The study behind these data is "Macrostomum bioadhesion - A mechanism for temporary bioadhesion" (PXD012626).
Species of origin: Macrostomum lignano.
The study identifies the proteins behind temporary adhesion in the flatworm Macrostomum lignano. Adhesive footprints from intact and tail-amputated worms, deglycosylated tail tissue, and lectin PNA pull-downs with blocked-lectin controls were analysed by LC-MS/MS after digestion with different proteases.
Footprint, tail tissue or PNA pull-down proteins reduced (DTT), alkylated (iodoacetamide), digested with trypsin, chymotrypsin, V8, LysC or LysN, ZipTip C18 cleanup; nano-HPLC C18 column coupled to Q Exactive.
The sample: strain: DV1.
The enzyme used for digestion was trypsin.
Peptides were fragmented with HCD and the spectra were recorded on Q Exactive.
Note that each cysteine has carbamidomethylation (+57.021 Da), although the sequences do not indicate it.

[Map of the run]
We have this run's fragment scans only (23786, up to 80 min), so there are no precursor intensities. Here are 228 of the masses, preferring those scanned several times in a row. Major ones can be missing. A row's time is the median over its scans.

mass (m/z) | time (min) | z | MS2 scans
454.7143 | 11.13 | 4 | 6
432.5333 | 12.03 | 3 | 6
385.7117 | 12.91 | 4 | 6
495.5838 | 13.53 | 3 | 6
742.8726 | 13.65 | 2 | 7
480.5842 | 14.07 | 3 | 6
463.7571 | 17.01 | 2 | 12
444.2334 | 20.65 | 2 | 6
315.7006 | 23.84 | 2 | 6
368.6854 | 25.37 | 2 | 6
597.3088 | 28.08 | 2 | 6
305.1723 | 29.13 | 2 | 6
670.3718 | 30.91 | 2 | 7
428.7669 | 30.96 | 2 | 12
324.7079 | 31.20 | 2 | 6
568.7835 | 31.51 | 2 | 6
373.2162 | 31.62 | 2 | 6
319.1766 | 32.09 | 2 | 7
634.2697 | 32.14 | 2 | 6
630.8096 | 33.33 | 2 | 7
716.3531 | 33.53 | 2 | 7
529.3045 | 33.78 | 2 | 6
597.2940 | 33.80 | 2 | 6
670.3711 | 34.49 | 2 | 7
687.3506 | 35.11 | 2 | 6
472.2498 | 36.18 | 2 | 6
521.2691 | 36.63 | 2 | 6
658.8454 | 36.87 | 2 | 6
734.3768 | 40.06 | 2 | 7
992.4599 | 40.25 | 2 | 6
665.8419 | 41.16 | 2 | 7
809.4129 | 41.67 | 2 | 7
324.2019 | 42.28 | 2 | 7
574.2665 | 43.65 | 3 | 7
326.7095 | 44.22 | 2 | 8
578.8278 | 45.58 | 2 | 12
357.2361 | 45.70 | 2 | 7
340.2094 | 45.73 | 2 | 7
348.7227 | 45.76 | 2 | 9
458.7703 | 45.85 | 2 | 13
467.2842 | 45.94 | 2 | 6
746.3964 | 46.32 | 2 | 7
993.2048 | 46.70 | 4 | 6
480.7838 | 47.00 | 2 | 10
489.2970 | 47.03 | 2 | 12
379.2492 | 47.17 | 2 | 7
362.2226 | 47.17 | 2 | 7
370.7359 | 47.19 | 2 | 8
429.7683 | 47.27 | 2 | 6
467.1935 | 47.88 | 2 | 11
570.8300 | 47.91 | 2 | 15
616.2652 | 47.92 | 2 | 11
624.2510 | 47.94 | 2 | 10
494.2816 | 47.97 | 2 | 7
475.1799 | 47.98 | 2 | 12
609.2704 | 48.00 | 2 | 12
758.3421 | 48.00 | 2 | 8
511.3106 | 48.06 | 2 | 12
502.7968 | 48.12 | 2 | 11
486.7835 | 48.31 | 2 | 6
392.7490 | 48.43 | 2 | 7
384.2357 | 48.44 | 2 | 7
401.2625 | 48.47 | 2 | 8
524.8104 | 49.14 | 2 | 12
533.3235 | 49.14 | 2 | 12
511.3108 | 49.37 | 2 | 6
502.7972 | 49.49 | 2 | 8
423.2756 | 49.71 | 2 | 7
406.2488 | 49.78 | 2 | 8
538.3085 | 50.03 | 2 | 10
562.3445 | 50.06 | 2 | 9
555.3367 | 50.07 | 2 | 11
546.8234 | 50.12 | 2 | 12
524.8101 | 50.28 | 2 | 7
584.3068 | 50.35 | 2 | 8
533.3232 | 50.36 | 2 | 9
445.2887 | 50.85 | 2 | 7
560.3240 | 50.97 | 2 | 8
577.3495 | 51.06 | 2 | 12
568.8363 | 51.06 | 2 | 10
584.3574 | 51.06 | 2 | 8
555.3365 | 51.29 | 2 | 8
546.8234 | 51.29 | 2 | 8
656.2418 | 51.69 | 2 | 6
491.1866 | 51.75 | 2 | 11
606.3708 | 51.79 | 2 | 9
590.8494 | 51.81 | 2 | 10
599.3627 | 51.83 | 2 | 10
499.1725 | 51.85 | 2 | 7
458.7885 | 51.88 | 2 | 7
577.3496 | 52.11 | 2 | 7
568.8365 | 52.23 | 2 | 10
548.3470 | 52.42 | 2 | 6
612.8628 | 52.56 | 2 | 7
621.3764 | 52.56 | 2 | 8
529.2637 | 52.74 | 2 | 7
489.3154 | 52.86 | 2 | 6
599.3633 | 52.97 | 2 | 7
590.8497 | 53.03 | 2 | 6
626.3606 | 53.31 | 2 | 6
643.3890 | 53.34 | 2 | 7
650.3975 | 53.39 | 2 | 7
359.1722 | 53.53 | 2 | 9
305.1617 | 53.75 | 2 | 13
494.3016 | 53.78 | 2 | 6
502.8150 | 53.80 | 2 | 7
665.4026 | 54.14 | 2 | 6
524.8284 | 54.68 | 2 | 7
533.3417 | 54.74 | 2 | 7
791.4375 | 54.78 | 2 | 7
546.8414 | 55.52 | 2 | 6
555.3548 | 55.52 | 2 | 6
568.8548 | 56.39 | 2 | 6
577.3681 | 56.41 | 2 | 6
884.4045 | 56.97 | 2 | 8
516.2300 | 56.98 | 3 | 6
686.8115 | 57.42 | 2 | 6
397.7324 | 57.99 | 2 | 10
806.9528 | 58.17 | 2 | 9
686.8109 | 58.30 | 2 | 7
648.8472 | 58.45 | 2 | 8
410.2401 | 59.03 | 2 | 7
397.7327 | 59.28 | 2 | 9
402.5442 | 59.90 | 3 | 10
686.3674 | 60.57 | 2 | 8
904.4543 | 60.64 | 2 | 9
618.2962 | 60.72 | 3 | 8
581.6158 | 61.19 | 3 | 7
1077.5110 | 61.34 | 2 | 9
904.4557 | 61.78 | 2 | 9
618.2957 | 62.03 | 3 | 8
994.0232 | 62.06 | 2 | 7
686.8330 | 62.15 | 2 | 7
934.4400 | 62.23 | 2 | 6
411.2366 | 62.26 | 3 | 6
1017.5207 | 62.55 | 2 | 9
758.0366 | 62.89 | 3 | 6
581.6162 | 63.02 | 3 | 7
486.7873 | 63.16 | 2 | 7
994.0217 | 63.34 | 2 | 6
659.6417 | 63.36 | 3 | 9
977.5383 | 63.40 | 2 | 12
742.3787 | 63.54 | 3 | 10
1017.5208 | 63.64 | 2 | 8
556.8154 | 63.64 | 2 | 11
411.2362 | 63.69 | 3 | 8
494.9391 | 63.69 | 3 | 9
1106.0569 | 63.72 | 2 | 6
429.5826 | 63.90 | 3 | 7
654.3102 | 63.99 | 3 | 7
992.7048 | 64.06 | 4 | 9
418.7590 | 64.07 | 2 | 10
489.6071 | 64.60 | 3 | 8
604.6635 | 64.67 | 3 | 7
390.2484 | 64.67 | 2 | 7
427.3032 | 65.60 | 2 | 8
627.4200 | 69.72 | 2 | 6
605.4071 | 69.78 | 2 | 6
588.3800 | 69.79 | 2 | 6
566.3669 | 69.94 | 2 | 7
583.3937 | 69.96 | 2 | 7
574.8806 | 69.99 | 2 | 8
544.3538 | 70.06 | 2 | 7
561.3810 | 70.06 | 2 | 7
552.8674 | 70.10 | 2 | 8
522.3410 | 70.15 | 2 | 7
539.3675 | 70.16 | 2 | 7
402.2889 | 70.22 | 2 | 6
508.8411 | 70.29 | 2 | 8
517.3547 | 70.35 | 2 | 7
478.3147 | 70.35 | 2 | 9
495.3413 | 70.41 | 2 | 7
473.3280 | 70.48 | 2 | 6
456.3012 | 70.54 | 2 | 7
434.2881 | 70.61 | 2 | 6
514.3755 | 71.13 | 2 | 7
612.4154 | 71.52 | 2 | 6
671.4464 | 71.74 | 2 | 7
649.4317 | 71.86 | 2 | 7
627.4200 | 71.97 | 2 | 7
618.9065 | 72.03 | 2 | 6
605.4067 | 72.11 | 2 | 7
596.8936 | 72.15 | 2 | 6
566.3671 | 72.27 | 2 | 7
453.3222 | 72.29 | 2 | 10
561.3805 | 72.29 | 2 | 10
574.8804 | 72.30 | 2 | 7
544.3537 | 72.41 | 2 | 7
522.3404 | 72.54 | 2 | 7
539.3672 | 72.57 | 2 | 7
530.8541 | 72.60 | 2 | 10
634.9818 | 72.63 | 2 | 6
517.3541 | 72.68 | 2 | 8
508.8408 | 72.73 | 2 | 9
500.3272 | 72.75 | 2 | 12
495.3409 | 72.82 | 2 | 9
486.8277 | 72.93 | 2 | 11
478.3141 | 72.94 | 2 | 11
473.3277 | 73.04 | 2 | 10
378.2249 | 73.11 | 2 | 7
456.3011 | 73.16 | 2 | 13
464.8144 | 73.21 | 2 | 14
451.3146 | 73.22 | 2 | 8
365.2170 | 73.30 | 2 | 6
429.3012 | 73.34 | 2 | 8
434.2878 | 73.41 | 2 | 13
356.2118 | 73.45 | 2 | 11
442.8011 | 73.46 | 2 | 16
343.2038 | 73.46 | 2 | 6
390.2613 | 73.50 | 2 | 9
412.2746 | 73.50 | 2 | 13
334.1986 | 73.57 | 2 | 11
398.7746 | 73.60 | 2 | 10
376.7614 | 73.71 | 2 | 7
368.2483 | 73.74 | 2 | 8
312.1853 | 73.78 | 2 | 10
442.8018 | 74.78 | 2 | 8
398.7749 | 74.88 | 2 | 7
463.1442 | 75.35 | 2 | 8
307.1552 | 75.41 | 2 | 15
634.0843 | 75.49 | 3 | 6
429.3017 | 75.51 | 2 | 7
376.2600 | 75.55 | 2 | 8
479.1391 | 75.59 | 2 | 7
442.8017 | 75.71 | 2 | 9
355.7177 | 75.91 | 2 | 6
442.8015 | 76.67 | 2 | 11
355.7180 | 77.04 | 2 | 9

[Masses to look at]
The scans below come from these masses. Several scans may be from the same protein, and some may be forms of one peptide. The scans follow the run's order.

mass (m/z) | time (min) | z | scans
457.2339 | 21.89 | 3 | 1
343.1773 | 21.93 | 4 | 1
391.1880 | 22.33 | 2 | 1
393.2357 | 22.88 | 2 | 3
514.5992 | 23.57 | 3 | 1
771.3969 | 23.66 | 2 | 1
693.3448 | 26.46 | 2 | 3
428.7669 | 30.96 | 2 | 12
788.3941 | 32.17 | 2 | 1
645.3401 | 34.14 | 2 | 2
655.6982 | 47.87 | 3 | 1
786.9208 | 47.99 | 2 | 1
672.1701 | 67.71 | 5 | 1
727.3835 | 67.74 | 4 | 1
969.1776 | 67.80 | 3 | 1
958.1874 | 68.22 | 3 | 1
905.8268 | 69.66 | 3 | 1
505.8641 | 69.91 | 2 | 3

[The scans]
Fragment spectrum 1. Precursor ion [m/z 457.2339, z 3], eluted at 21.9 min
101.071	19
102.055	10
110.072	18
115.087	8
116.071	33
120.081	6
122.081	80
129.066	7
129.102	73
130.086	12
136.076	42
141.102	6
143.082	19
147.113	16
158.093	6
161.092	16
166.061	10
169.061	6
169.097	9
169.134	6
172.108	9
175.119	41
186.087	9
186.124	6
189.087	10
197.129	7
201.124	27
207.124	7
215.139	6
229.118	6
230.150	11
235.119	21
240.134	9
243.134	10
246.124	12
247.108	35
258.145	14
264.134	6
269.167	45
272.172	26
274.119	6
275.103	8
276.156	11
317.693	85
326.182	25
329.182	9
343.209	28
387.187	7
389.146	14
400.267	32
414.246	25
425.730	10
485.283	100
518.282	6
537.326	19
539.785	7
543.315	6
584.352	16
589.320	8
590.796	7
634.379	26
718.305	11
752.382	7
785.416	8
Rank 1: QYDITDPHKPR (very high, 99%)
Assigned peaks: y5++ at 317.693 | y4++ at 269.167 | imm. Y at 136.076 | y1 at 175.119 | y3 at 400.267 | y5 at 634.379 | y2 at 272.172 | a1 at 101.071 | y4 at 537.326 | imm. H at 110.072 | b3-H2O at 389.146 | b6-H2O at 718.305 | y7++ at 425.730 | b2-NH3 at 275.103 | y9++ at 539.785 | a2 at 264.134 | b2-H2O at 274.119 | y1-NH3 at 158.093
Probably mixed in: TKIEANQVAAPAR [z=3] - b2 at 230.150 | y3 at 343.209 | y4 at 414.246 | y5 at 485.283 | b5 at 543.315 | y6 at 584.352 | b7 at 785.416

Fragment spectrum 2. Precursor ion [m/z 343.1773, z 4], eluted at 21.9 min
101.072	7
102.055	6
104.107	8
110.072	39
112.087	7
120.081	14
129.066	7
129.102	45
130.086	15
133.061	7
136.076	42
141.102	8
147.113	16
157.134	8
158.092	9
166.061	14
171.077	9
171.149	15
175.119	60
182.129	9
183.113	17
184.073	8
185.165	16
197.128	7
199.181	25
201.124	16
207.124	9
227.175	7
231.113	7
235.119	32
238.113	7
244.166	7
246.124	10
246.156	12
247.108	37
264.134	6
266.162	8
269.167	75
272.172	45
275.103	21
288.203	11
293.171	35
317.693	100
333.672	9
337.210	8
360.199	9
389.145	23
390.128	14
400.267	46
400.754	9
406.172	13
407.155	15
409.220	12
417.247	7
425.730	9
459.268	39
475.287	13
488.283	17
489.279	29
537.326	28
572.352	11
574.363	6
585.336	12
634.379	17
The same neutral mass as scan 1, in a different charge state and at about the same time. Shared peaks include that scan's y1, y2, y3, y4, y4++, y5, y5++ and y7++.
Rank 1: QYDITDPHKPR (very high, 99%)
Assigned peaks: y5++ at 317.693 | y4++ at 269.167 | y1 at 175.119 | y3 at 400.267 | y2 at 272.172 | imm. Y at 136.076 | imm. H at 110.072 | int. PH at 235.119 | y4 at 537.326 | b3-H2O at 389.145 | b2-NH3 at 275.103 | y5 at 634.379 | b3 at 407.155 | b3-NH3 at 390.128 | y7++ at 425.730 | y1-NH3 at 158.092 | int. PH-CO at 207.124 | int. HK at 266.162 | a1 at 101.072 | imm. R-NH3 at 112.087 | a2 at 264.134

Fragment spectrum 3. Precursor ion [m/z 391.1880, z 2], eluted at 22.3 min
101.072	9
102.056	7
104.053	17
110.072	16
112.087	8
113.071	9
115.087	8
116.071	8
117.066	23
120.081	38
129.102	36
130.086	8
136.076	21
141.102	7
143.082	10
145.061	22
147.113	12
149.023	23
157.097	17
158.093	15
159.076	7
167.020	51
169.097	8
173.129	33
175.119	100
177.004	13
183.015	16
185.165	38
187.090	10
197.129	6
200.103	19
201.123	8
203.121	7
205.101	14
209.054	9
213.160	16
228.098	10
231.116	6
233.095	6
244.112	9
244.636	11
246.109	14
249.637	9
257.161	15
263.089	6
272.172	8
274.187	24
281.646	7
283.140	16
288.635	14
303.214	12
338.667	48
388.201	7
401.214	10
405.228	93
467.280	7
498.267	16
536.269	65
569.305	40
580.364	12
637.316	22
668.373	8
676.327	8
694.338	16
Rank 1: SGTMMVR (very high, 99%)
Assigned peaks: y1 at 175.119 | y3 at 405.228 | y4 at 536.269 | y6-H2O++ at 338.667 | y2 at 274.187 | a2 at 117.066 | y5 at 637.316 | b2 at 145.061 | imm. M at 104.053 | y6 at 694.338 | y2-NH3 at 257.161 | y1-NH3 at 158.093 | b3 at 246.109 | int. TM-CO at 205.101 | b3-H2O at 228.098 | imm. R-NH3 at 112.087 | y6-H2O at 676.327 | y3-NH3 at 388.201 | int. GT at 159.076 | int. MV-CO at 203.121 | int. MV at 231.116 | int. MM at 263.089 | int. TM at 233.095
Probably mixed in: IVAPPER [z=2] - b2 at 213.160 | y3 at 401.214 | y4 at 498.267 | y5 at 569.305 | y6 at 668.373

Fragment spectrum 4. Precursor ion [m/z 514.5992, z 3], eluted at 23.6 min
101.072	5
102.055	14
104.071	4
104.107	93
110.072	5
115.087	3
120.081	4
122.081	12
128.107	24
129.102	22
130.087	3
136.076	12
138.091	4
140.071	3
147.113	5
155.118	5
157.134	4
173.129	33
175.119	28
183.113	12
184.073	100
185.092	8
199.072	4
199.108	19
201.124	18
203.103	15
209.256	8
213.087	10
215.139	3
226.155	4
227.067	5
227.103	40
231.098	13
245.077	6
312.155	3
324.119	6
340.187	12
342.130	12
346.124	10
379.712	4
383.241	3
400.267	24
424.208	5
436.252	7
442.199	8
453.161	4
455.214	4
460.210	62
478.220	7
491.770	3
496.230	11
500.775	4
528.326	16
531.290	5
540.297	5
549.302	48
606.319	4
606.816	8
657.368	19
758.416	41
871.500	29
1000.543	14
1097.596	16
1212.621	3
Rank 1: VTEDPELTEQPKR (very high, 99%)
Assigned peaks: y9++ at 549.302 | y6 at 758.416 | a2 at 173.129 | y7 at 871.500 | y1 at 175.119 | y3 at 400.267 | y5 at 657.368 | b2 at 201.124 | y4 at 528.326 | y9 at 1097.596 | y8 at 1000.543 | imm. E at 102.055 | int. EDP at 342.130 | b2-H2O at 183.113 | int. PEL at 340.187 | int. TED at 346.124 | y10++ at 606.816 | y7++ at 436.252 | int. EDP-H2O at 324.119 | y9-H2O++ at 540.297 | imm. Q at 101.072 | int. DPEL at 455.214 | y8++ at 500.775 | y6++ at 379.712 | y8-H2O++ at 491.770 | y3-NH3 at 383.241 | b3-H2O at 312.155 | y10 at 1212.621

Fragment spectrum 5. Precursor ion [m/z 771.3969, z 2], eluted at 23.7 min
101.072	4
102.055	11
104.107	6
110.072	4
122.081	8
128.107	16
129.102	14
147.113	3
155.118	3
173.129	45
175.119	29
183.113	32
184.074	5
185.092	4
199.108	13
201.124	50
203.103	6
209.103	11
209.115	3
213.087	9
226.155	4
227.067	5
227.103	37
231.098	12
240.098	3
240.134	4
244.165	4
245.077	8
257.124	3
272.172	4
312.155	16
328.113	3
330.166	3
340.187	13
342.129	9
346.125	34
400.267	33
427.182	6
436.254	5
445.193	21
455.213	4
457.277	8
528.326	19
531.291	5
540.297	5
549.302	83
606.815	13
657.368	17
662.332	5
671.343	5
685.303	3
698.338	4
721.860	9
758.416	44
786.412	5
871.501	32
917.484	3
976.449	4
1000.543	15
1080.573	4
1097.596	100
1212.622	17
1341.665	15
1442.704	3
Same neutral mass as scan 4, in a different charge state and at about the same time. The peaks in common include scan 4's y6, y7, y7++, y8, y9, y9++, y10 and y10++.
Rank 1: VTEDPELTEQPKR (very high, 99%)
Assigned peaks: y9 at 1097.596 | y9++ at 549.302 | b2 at 201.124 | a2 at 173.129 | y6 at 758.416 | int. PE at 227.103 | int. TED at 346.125 | y3 at 400.267 | b2-H2O at 183.113 | y7 at 871.501 | y1 at 175.119 | b4 at 445.193 | y4 at 528.326 | y10 at 1212.622 | y5 at 657.368 | b3-H2O at 312.155 | y8 at 1000.543 | y11 at 1341.665 | int. PEL at 340.187 | y10++ at 606.815 | int. PE-CO at 199.108 | int. TE at 231.098 | imm. E at 102.055 | int. DP at 213.087 | int. EDP at 342.129 | y12++ at 721.860 | int. ED at 245.077 | int. TE-CO at 203.103 | b4-H2O at 427.182 | y11++ at 671.343 | y7++ at 436.254 | y9-H2O++ at 540.297 | int. ED-H2O at 227.067 | y11-H2O++ at 662.332 | int. PK at 226.155 | y9-NH3 at 1080.573 | int. DP-CO at 185.092 | int. PELTEQ at 698.338 | int. DPEL at 455.213 | imm. Q at 101.072 | int. TED-H2O at 328.113 | b3 at 330.166 | y12 at 1442.704

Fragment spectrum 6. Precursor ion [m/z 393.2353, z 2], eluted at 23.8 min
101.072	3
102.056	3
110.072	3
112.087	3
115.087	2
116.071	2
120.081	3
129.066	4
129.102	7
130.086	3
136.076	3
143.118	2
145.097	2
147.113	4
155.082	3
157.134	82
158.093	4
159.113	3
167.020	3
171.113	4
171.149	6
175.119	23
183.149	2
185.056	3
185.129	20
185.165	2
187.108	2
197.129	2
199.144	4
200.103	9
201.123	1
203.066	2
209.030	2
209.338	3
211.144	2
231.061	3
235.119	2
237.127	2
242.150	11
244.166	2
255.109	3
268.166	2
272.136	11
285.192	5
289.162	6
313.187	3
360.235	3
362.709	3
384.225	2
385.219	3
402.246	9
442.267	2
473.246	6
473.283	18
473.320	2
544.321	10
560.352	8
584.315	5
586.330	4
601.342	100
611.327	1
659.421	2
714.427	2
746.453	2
Rank 1: ALGAAINR (very high, 99%)
Assigned peaks: y6 at 601.342 | a2 at 157.134 | y1 at 175.119 | b2 at 185.129 | y4 at 473.283 | b3 at 242.150 | y2-NH3 at 272.136 | y5 at 544.321 | y3 at 402.246 | int. GAA at 200.103 | y2 at 289.162 | a4 at 285.192 | y6-NH3 at 584.315 | y1-NH3 at 158.093 | int. LG at 171.113 | int. GA at 129.066 | b4 at 313.187 | int. GA-CO at 101.072 | y3-NH3 at 385.219 | imm. R-NH3 at 112.087 | y7 at 714.427 | int. LG-CO at 143.118 | b5 at 384.225

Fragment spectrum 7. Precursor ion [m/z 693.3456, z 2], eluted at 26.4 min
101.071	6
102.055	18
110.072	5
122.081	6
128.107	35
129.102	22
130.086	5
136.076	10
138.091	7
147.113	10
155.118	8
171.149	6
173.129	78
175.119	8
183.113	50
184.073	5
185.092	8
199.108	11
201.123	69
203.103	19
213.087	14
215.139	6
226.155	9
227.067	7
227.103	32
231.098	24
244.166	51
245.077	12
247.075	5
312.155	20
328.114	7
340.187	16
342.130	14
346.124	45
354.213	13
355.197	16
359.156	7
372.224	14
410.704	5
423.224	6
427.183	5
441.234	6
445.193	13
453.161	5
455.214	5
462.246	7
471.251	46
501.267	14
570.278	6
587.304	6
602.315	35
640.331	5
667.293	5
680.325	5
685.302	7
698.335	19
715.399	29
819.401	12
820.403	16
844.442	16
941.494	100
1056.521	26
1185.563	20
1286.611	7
Relative to scan 4, this peptide measures about 156.10 Da lighter. Recurring here: scan 4's b2. Shifted by that mass: that scan's y3 to 244.166 (y2 here), y4 to 372.224 (y3 here), y5 to 501.267 (y4 here), y6 to 602.315 (y5 here), y7 to 715.399 (y6 here).
Rank 1: VTEDPELTEQPK (very high, 99%)
Assigned peaks: y8 at 941.494 | a2 at 173.129 | b2 at 201.123 | y2 at 244.166 | b2-H2O at 183.113 | y8++ at 471.251 | int. TED at 346.124 | y5 at 602.315 | int. PE at 227.103 | y6 at 715.399 | y9 at 1056.521 | int. TE at 231.098 | y1-H2O at 129.102 | b3-H2O at 312.155 | y10 at 1185.563 | int. TE-CO at 203.103 | int. PELTEQ at 698.335 | imm. E at 102.055 | y3-NH3 at 355.197 | y7 at 844.442 | int. PEL at 340.187 | y4 at 501.267 | int. DP at 213.087 | int. EDP at 342.130 | y3 at 372.224 | b4 at 445.193 | y3-H2O at 354.213 | int. ED at 245.077 | int. PE-CO at 199.108 | y1 at 147.113 | y2-H2O at 226.155 | int. DP-CO at 185.092 | int. ED-H2O at 227.067 | y11 at 1286.611 | y8-H2O++ at 462.246 | int. TEQ at 359.156 | int. TED-H2O at 328.114 | int. LT at 215.139 | int. PELT at 441.234 | int. PELTE at 570.278 | imm. Q at 101.071 | int. DPEL at 455.214 | b4-H2O at 427.183 | y1-NH3 at 130.086

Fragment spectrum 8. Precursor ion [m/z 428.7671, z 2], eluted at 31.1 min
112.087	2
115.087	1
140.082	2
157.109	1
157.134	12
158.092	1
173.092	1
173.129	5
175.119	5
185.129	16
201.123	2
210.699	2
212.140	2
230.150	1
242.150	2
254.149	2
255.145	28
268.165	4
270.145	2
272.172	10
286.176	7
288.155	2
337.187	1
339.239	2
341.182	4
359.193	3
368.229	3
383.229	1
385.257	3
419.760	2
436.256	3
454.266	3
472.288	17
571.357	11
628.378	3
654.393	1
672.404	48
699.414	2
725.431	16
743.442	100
Rank 1: unknown

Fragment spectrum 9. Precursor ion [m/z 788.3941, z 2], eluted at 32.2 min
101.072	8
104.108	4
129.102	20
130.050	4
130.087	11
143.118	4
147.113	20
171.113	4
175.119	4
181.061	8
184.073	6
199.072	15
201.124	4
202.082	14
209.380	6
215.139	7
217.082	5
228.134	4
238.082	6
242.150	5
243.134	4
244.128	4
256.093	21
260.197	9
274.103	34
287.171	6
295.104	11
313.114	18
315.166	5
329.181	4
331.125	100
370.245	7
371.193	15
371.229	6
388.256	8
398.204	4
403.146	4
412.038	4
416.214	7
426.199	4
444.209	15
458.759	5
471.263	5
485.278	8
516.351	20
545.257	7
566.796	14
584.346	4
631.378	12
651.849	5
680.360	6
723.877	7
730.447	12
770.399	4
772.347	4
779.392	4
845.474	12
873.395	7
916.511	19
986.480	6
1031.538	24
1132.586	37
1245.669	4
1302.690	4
Rank 1: (ac)-SSGGLTDADVDKQIK (high, 90%)
Assigned peaks: b4 at 331.125 | y10 at 1132.586 | b3 at 274.103 | y9 at 1031.538 | b3-H2O at 256.093 | y4 at 516.351 | y1-H2O at 129.102 | y1 at 147.113 | y8 at 916.511 | b4-H2O at 313.114 | b5 at 444.209 | b2-H2O at 199.072 | int. SGG at 202.082 | y10++ at 566.796 | y6 at 730.447 | y7 at 845.474 | y5 at 631.378 | y1-NH3 at 130.087 | y2 at 260.197 | y3 at 388.256 | imm. Q at 101.072 | y3-H2O at 370.245 | a5 at 416.214 | y14++ at 723.877 | b6 at 545.257 | int. LT at 215.139 | y13++ at 680.360 | y3-NH3 at 371.229 | int. SGG-H2O at 184.073 | int. SGGL at 315.166 | y8++ at 458.759 | b2 at 217.082 | int. QI at 242.150 | y12++ at 651.849 | int. TDAD at 403.146 | b5-H2O at 426.199 | b1 at 130.050 | int. GL-CO at 143.118 | int. GGL at 228.134 | y11 at 1245.669 | int. DK at 244.128 | int. GGLT at 329.181 | y12 at 1302.690 | int. GL at 171.113 | p-H2O++ at 779.392

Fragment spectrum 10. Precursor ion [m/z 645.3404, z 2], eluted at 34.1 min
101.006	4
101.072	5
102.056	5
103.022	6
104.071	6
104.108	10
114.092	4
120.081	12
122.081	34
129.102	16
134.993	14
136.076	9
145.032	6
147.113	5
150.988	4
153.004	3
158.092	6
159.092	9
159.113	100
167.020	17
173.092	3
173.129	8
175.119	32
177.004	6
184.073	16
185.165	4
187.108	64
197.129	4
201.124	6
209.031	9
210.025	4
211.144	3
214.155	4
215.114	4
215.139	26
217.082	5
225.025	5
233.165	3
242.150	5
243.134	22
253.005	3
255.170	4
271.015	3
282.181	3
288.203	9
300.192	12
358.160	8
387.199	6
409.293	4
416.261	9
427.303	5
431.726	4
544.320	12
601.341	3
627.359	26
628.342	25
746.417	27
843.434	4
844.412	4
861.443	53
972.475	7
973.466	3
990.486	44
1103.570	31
Rank 1: SVLEDTTQQLR (very high, 99%)
Assigned peaks: a2 at 159.113 | b2 at 187.108 | y7 at 861.443 | y8 at 990.486 | y1 at 175.119 | y9 at 1103.570 | y6 at 746.417 | int. LE-CO at 215.139 | y5-H2O at 627.359 | y5-NH3 at 628.342 | int. LE at 243.134 | b3 at 300.192 | y4 at 544.320 | y3 at 416.261 | y2 at 288.203 | int. LED at 358.160 | y8-H2O at 972.475 | y1-NH3 at 158.092 | imm. Q at 101.072 | int. QL at 242.150 | imm. E at 102.056 | int. DT at 217.082 | y7-H2O at 843.434 | y7-NH3 at 844.412 | int. QL-CO at 214.155 | b3-H2O at 282.181 | y8-NH3 at 973.466

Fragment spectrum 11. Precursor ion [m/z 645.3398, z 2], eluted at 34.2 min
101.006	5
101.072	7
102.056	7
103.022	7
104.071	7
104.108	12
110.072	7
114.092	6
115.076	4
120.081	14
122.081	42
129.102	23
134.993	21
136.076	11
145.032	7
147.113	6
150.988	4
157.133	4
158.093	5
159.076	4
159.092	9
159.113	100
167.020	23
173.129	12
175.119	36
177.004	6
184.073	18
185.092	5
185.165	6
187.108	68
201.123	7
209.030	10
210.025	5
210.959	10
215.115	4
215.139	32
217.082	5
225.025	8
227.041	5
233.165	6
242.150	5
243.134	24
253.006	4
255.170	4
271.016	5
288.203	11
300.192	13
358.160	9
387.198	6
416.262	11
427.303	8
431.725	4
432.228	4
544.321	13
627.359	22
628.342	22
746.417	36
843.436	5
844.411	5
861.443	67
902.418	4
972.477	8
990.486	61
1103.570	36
Same precursor as scan 10 and at about the same time. Recurring here: scan 10's y1, y2, y3, y4, y6, y7, y8 and y9.
Rank 1: SVLEDTTQQLR (very high, 99%)
Assigned peaks: a2 at 159.113 | b2 at 187.108 | y7 at 861.443 | y8 at 990.486 | y9 at 1103.570 | y1 at 175.119 | y6 at 746.417 | int. LE-CO at 215.139 | int. LE at 243.134 | y5-NH3 at 628.342 | y5-H2O at 627.359 | b3 at 300.192 | y4 at 544.321 | y3 at 416.262 | y2 at 288.203 | int. LED at 358.160 | y8-H2O at 972.477 | imm. E at 102.056 | imm. Q at 101.072 | y7-NH3 at 844.411 | y7-H2O at 843.436 | int. QL at 242.150 | int. DT at 217.082 | y1-NH3 at 158.093

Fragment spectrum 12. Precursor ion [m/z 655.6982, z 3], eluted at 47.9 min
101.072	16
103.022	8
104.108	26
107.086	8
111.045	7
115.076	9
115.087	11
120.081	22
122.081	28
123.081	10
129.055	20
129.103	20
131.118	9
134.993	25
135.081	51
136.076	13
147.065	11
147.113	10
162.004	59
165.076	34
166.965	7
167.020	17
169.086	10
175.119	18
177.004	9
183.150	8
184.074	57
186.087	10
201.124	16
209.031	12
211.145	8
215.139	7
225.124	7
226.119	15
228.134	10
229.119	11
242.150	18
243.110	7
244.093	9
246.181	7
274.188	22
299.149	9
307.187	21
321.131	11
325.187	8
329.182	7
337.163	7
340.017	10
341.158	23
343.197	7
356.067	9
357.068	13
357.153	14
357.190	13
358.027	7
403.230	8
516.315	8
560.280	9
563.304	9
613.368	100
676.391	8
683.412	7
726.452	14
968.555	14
Rank 1: LQTINLADQGGQIPLEVR (very high, 99%)
Assigned peaks: y5 at 613.368 | y2 at 274.188 | y5++ at 307.187 | b2 at 242.150 | y1 at 175.119 | imm. Q at 101.072 | y9 at 968.555 | y6 at 726.452 | b3-H2O at 325.187 | y4 at 516.315 | y3 at 403.230 | b3 at 343.197 | b2-NH3 at 225.124 | int. TIN at 329.182 | int. QGG at 243.110 | b6 at 683.412

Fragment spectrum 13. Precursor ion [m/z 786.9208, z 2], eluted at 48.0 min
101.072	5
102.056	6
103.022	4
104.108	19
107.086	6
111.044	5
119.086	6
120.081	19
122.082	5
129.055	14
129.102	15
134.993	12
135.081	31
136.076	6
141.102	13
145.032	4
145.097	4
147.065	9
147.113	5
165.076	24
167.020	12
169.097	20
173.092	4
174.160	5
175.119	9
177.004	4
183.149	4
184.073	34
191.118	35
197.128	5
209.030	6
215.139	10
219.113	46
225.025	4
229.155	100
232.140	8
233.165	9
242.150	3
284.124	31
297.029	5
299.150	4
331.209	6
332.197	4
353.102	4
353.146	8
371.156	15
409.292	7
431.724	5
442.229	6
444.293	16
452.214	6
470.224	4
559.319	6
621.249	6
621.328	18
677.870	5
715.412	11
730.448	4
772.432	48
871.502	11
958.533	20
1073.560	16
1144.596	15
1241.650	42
Rank 1: AFLPADSVGGVDIVGR (very high, 99%)
Assigned peaks: y8 at 772.432 | b2 at 219.113 | y13 at 1241.650 | a2 at 191.118 | int. PAD at 284.124 | y10 at 958.533 | imm. F at 120.081 | y13++ at 621.328 | y4 at 444.293 | y11 at 1073.560 | int. PADS at 371.156 | y12 at 1144.596 | y9 at 871.502 | y7 at 715.412 | y1 at 175.119 | y2 at 232.140 | y5 at 559.319 | y3 at 331.209 | y14++ at 677.870 | b3 at 332.197 | int. PADSV at 470.224

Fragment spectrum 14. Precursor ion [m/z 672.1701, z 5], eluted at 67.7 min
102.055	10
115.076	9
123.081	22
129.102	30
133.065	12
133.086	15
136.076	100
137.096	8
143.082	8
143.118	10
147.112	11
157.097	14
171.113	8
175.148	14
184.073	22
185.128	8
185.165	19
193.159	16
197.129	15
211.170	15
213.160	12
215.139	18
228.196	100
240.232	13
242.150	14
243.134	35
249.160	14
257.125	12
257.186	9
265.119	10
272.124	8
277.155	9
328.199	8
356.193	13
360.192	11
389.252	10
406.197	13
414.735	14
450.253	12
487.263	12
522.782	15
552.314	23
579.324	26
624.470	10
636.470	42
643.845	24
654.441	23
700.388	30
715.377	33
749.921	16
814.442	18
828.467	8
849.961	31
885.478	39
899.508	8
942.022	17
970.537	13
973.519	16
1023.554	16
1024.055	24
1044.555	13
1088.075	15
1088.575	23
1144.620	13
Rank 1: VGAGAPVYLAAVLEYLAAEVLELAGNAARDNKK (very high, 99%)
Assigned peaks: imm. Y at 136.076 | y17++ at 885.478 | int. LE at 243.134 | b8 at 715.377 | y16++ at 849.961 | a2 at 129.102 | y13++ at 700.388 | y11++ at 579.324 | y12++ at 643.845 | y19++ iso1 at 1024.055 | b7 at 552.314 | y20++ iso1 at 1088.575 | int. VL-CO at 185.165 | int. LE-CO at 215.139 | y15++ at 814.442 | y18++ at 942.022 | y14++ at 749.921 | y19++ at 1023.554 | y9 at 973.519 | y10++ at 522.782 | y20++ at 1088.075 | int. PV at 197.129 | int. AAV at 242.150 | int. YL-CO at 249.160 | b2 at 157.097 | b5 at 356.193 | b11 at 970.537 | int. LEY at 406.197 | y10 at 1044.555 | y21++ at 1144.620 | int. NAA at 257.125 | int. VL at 213.160 | y9++ at 487.263 | y1 at 147.112 | int. PVY at 360.192 | imm. E at 102.055 | y3 at 389.252 | int. AV-CO at 143.118 | int. YL at 277.155 | b9 at 828.467 | int. LA at 185.128 | int. AA at 143.082 | int. AAE at 272.124 | int. AV at 171.113 | a5 at 328.199 | b10 at 899.508

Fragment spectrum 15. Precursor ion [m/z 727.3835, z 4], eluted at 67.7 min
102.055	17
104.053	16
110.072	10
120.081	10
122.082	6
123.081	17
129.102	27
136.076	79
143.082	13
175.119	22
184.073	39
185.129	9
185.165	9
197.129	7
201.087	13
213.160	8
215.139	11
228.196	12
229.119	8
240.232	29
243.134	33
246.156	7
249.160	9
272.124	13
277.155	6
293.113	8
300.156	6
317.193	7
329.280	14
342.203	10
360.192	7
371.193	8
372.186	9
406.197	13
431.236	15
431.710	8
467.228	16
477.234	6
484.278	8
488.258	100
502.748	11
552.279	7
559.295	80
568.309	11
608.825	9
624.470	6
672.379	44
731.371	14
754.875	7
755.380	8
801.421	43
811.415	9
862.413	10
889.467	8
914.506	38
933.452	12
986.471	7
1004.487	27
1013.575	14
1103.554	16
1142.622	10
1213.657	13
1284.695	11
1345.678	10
Rank 1: VGAGSPVYMAAVLEYLAAEVLELAGNAAR with an M+1 precursor (very high, 99%)
Assigned peaks: y5 at 488.258 | y6 at 559.295 | imm. Y at 136.076 | y7 at 672.379 | y8 at 801.421 | y9 at 914.506 | int. LE at 243.134 | b11 at 1004.487 | a2 at 129.102 | y1 at 175.119 | imm. E at 102.055 | imm. M at 104.053 | b12 at 1103.554 | y4 at 431.236 | b8 at 731.371 | y10 at 1013.575 | int. AAE at 272.124 | y12 at 1213.657 | int. LEY at 406.197 | int. AA at 143.082 | int. AE at 201.087 | b10 at 933.452 | int. LE-CO at 215.139 | y13 at 1284.695 | b7 at 568.309 | b9 at 862.413 | y11 at 1142.622 | b14 at 1345.678 | int. VLE at 342.203 | int. YL-CO at 249.160 | int. VL-CO at 185.165 | int. LA at 185.129 | b5 at 372.186 | int. EY at 293.113 | int. VL at 213.160 | int. AAEV at 371.193 | int. EV at 229.119 | int. PVY at 360.192 | b11-H2O at 986.471 | y2 at 246.156 | int. PV at 197.129 | y3 at 317.193 | int. YL at 277.155 | int. AEV at 300.156 | int. EYLA at 477.234

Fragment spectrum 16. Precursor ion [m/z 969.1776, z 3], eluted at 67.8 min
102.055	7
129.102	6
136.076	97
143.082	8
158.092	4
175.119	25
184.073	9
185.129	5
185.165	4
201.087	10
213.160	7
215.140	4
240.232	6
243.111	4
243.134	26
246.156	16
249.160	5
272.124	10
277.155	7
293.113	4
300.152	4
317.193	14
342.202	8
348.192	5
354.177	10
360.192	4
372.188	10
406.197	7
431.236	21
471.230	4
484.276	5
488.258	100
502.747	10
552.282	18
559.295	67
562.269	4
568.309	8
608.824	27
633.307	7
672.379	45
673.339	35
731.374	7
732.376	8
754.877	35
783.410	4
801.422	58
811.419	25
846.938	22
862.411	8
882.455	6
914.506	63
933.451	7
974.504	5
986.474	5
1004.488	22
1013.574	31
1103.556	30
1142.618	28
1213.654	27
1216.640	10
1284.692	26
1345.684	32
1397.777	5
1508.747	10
Rank 1: VGAGSPVYMAAVLEYLAAEVLELAGNAAR (very high, 99%)
Assigned peaks: y5 at 488.258 | imm. Y at 136.076 | y6 at 559.295 | y9 at 914.506 | y8 at 801.422 | y7 at 672.379 | b14 at 1345.684 | y10 at 1013.574 | b12 at 1103.556 | y11 at 1142.618 | y12 at 1213.654 | int. LE at 243.134 | y13 at 1284.692 | y1 at 175.119 | b11 at 1004.488 | y4 at 431.236 | y2 at 246.156 | y3 at 317.193 | b5-H2O at 354.177 | b15 at 1508.747 | int. AE at 201.087 | b5 at 372.188 | b13 at 1216.640 | int. AAE at 272.124 | b7 at 568.309 | int. AA at 143.082 | b9 at 862.411 | int. VLE at 342.202 | b8 at 731.374 | int. PVYMAA at 633.307 | b10 at 933.451 | imm. E at 102.055 | int. LEY at 406.197 | int. YL at 277.155 | int. VL at 213.160 | a2 at 129.102 | int. YLA at 348.192 | y14 at 1397.777 | int. YL-CO at 249.160 | b11-H2O at 986.474 | int. LA at 185.129 | int. AGN at 243.111 | int. PVY at 360.192 | int. LE-CO at 215.140 | y8-H2O at 783.410 | int. EY at 293.113 | int. VL-CO at 185.165 | y1-NH3 at 158.092 | int. PVYMA at 562.269 | y5-NH3 at 471.230

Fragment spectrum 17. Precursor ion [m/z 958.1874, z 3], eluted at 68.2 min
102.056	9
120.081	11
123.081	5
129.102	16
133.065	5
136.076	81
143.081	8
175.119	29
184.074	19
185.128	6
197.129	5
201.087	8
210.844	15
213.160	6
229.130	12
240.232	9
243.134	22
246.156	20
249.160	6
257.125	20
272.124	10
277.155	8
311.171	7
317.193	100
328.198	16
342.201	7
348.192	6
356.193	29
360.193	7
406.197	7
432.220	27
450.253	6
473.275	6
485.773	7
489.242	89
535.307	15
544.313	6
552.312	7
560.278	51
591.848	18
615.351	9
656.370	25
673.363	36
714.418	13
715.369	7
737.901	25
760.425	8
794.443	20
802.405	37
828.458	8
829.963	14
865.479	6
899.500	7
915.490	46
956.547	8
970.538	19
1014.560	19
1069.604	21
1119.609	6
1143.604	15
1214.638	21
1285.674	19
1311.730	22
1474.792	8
Against scan 14, this peptide measures about 484.27 Da lighter. The peaks in common include scan 14's b5, b7, b9, b10 and b11. Moved by the same mass: scan 14's y9 to 489.242 (y5 here), y10 to 560.278 (y6 here).
Rank 1: VGAGAPVYLAAVLEYLAAEVLELAGN(deam)AAR (very high, 99%)
Assigned peaks: y3 at 317.193 | y5 at 489.242 | imm. Y at 136.076 | y6 at 560.278 | y9 at 915.490 | y8 at 802.405 | y7 at 673.363 | y1 at 175.119 | b5 at 356.193 | y4 at 432.220 | b14 at 1311.730 | int. LE at 243.134 | b12 at 1069.604 | y12 at 1214.638 | y2 at 246.156 | int. GAGA at 257.125 | b11 at 970.538 | y13 at 1285.674 | y10 at 1014.560 | a5 at 328.198 | a2 at 129.102 | y11 at 1143.604 | y2-NH3 at 229.130 | int. AAE at 272.124 | imm. E at 102.056 | int. PVYLAA at 615.351 | int. AA at 143.081 | int. AE at 201.087 | b15 at 1474.792 | int. YL at 277.155 | b9 at 828.458 | b10 at 899.500 | b7 at 552.312 | int. LEY at 406.197 | int. VLE at 342.201 | int. PVY at 360.193 | int. PVYLA at 544.313 | int. PVYL at 473.275 | int. LA at 185.128 | int. VL at 213.160 | int. YLA at 348.192 | int. YL-CO at 249.160 | int. PV at 197.129

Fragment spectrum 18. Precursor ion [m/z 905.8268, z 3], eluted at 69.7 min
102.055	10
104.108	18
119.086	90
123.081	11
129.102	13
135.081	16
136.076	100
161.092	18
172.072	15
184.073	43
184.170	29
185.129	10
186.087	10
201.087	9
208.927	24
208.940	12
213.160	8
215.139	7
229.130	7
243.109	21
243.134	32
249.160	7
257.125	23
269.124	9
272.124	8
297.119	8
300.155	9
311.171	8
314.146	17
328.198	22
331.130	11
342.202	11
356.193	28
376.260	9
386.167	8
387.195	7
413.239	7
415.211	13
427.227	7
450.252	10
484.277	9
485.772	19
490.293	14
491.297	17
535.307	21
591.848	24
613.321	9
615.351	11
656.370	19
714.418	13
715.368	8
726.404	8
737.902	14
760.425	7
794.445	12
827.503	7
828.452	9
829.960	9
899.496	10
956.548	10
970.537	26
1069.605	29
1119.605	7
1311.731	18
Against scan 14, this peptide measures about 641.36 Da lighter. Shared peaks include scan 14's b5, b10 and b11.
Rank 1: VGAGAPVYLAAVLEYLAAEVLELAGNAA (high, 90%)
Assigned peaks: imm. Y at 136.076 | b12 at 1069.605 | b5 at 356.193 | b11 at 970.537 | y3-H2O at 257.125 | a5 at 328.198 | int. AGN at 243.109 | b14 at 1311.731 | y2 at 161.092 | y4-H2O at 314.146 | a2 at 129.102 | int. PVYLAA at 615.351 | int. VLE at 342.202 | int. GAG at 186.087 | imm. E at 102.055 | b10 at 899.496 | int. AEV at 300.155 | int. AAE at 272.124 | y5-NH3 at 386.167 | int. AVLE at 413.239

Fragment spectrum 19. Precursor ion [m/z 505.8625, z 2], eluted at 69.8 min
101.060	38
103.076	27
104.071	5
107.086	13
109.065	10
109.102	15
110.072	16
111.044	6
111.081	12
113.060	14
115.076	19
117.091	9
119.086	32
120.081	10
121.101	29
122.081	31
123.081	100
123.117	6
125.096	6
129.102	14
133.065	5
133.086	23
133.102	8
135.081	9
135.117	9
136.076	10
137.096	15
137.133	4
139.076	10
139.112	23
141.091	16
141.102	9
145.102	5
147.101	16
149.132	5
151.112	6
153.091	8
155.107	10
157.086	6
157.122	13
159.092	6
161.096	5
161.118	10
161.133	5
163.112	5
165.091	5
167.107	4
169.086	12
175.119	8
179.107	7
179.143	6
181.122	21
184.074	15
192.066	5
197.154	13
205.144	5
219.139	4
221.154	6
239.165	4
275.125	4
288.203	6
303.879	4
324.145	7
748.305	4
Rank 1: unknown

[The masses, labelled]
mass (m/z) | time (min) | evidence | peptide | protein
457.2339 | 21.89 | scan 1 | QYDITDPHKPR | Methanethiol oxidase (A0A1I8HDK9)
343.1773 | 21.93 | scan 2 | QYDITDPHKPR | Methanethiol oxidase (A0A1I8HDK9)
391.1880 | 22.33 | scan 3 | SGTMMVR | Methanethiol oxidase (A0A1I8HDK9)
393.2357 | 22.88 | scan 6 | ALGAAINR | V-type proton ATPase subunit E (A0A267E4G6)
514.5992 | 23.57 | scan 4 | VTEDPELTEQPKR | Methanethiol oxidase (A0A1I8HDK9)
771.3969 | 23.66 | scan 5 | VTEDPELTEQPKR | Methanethiol oxidase (A0A1I8HDK9)
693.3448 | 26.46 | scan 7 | VTEDPELTEQPK | Methanethiol oxidase (A0A1I8HDK9)
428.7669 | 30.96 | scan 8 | no label | -
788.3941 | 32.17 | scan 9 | (ac)-SSGGLTDADVDKQIK | V-type proton ATPase subunit E (A0A267E4G6)
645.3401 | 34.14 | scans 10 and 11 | SVLEDTTQQLR | V-type proton ATPase subunit E (A0A267E4G6)
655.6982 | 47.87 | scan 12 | LQTINLADQGGQIPLEVR | Methanethiol oxidase (A0A1I8HDK9)
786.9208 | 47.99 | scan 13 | AFLPADSVGGVDIVGR | V-type proton ATPase subunit E (A0A267E4G6)
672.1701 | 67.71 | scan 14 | VGAGAPVYLAAVLEYLAAEVLELAGNAARDNKK | Histone H2A (A0A267EPL1)
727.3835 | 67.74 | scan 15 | VGAGSPVYMAAVLEYLAAEVLELAGNAAR with an M+1 precursor | a variant or close relative of Histone H2A (A0A267EPL1)
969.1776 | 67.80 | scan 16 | VGAGSPVYMAAVLEYLAAEVLELAGNAAR | a variant or close relative of Histone H2A (A0A267EPL1)
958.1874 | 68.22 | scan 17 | VGAGAPVYLAAVLEYLAAEVLELAGN(deam)AAR | Histone H2A (A0A267EPL1)
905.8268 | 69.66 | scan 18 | VGAGAPVYLAAVLEYLAAEVLELAGNAA | Histone H2A (A0A267EPL1)
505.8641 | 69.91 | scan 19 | no label | -

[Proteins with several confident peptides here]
- Scans 1, 2, 3, 4, 5, 7 and 12: 5 peptides of Methanethiol oxidase (A0A1I8HDK9). These scans cover residues 236-253, 334-344, 363-375 and 420-426 of its 474 residues.
- Scans 6, 9, 10, 11 and 13: 4 peptides of V-type proton ATPase subunit E (BOX15_Mlig015328g1, A0A267E4G6). These scans cover residues 11-25, 105-115, 159-166 and 183-198 of its 238 residues.
- Scans 14, 15, 16, 17 and 18: 4 peptides of Histone H2A (BOX15_Mlig006486g1, A0A267EPL1) or of its close relatives.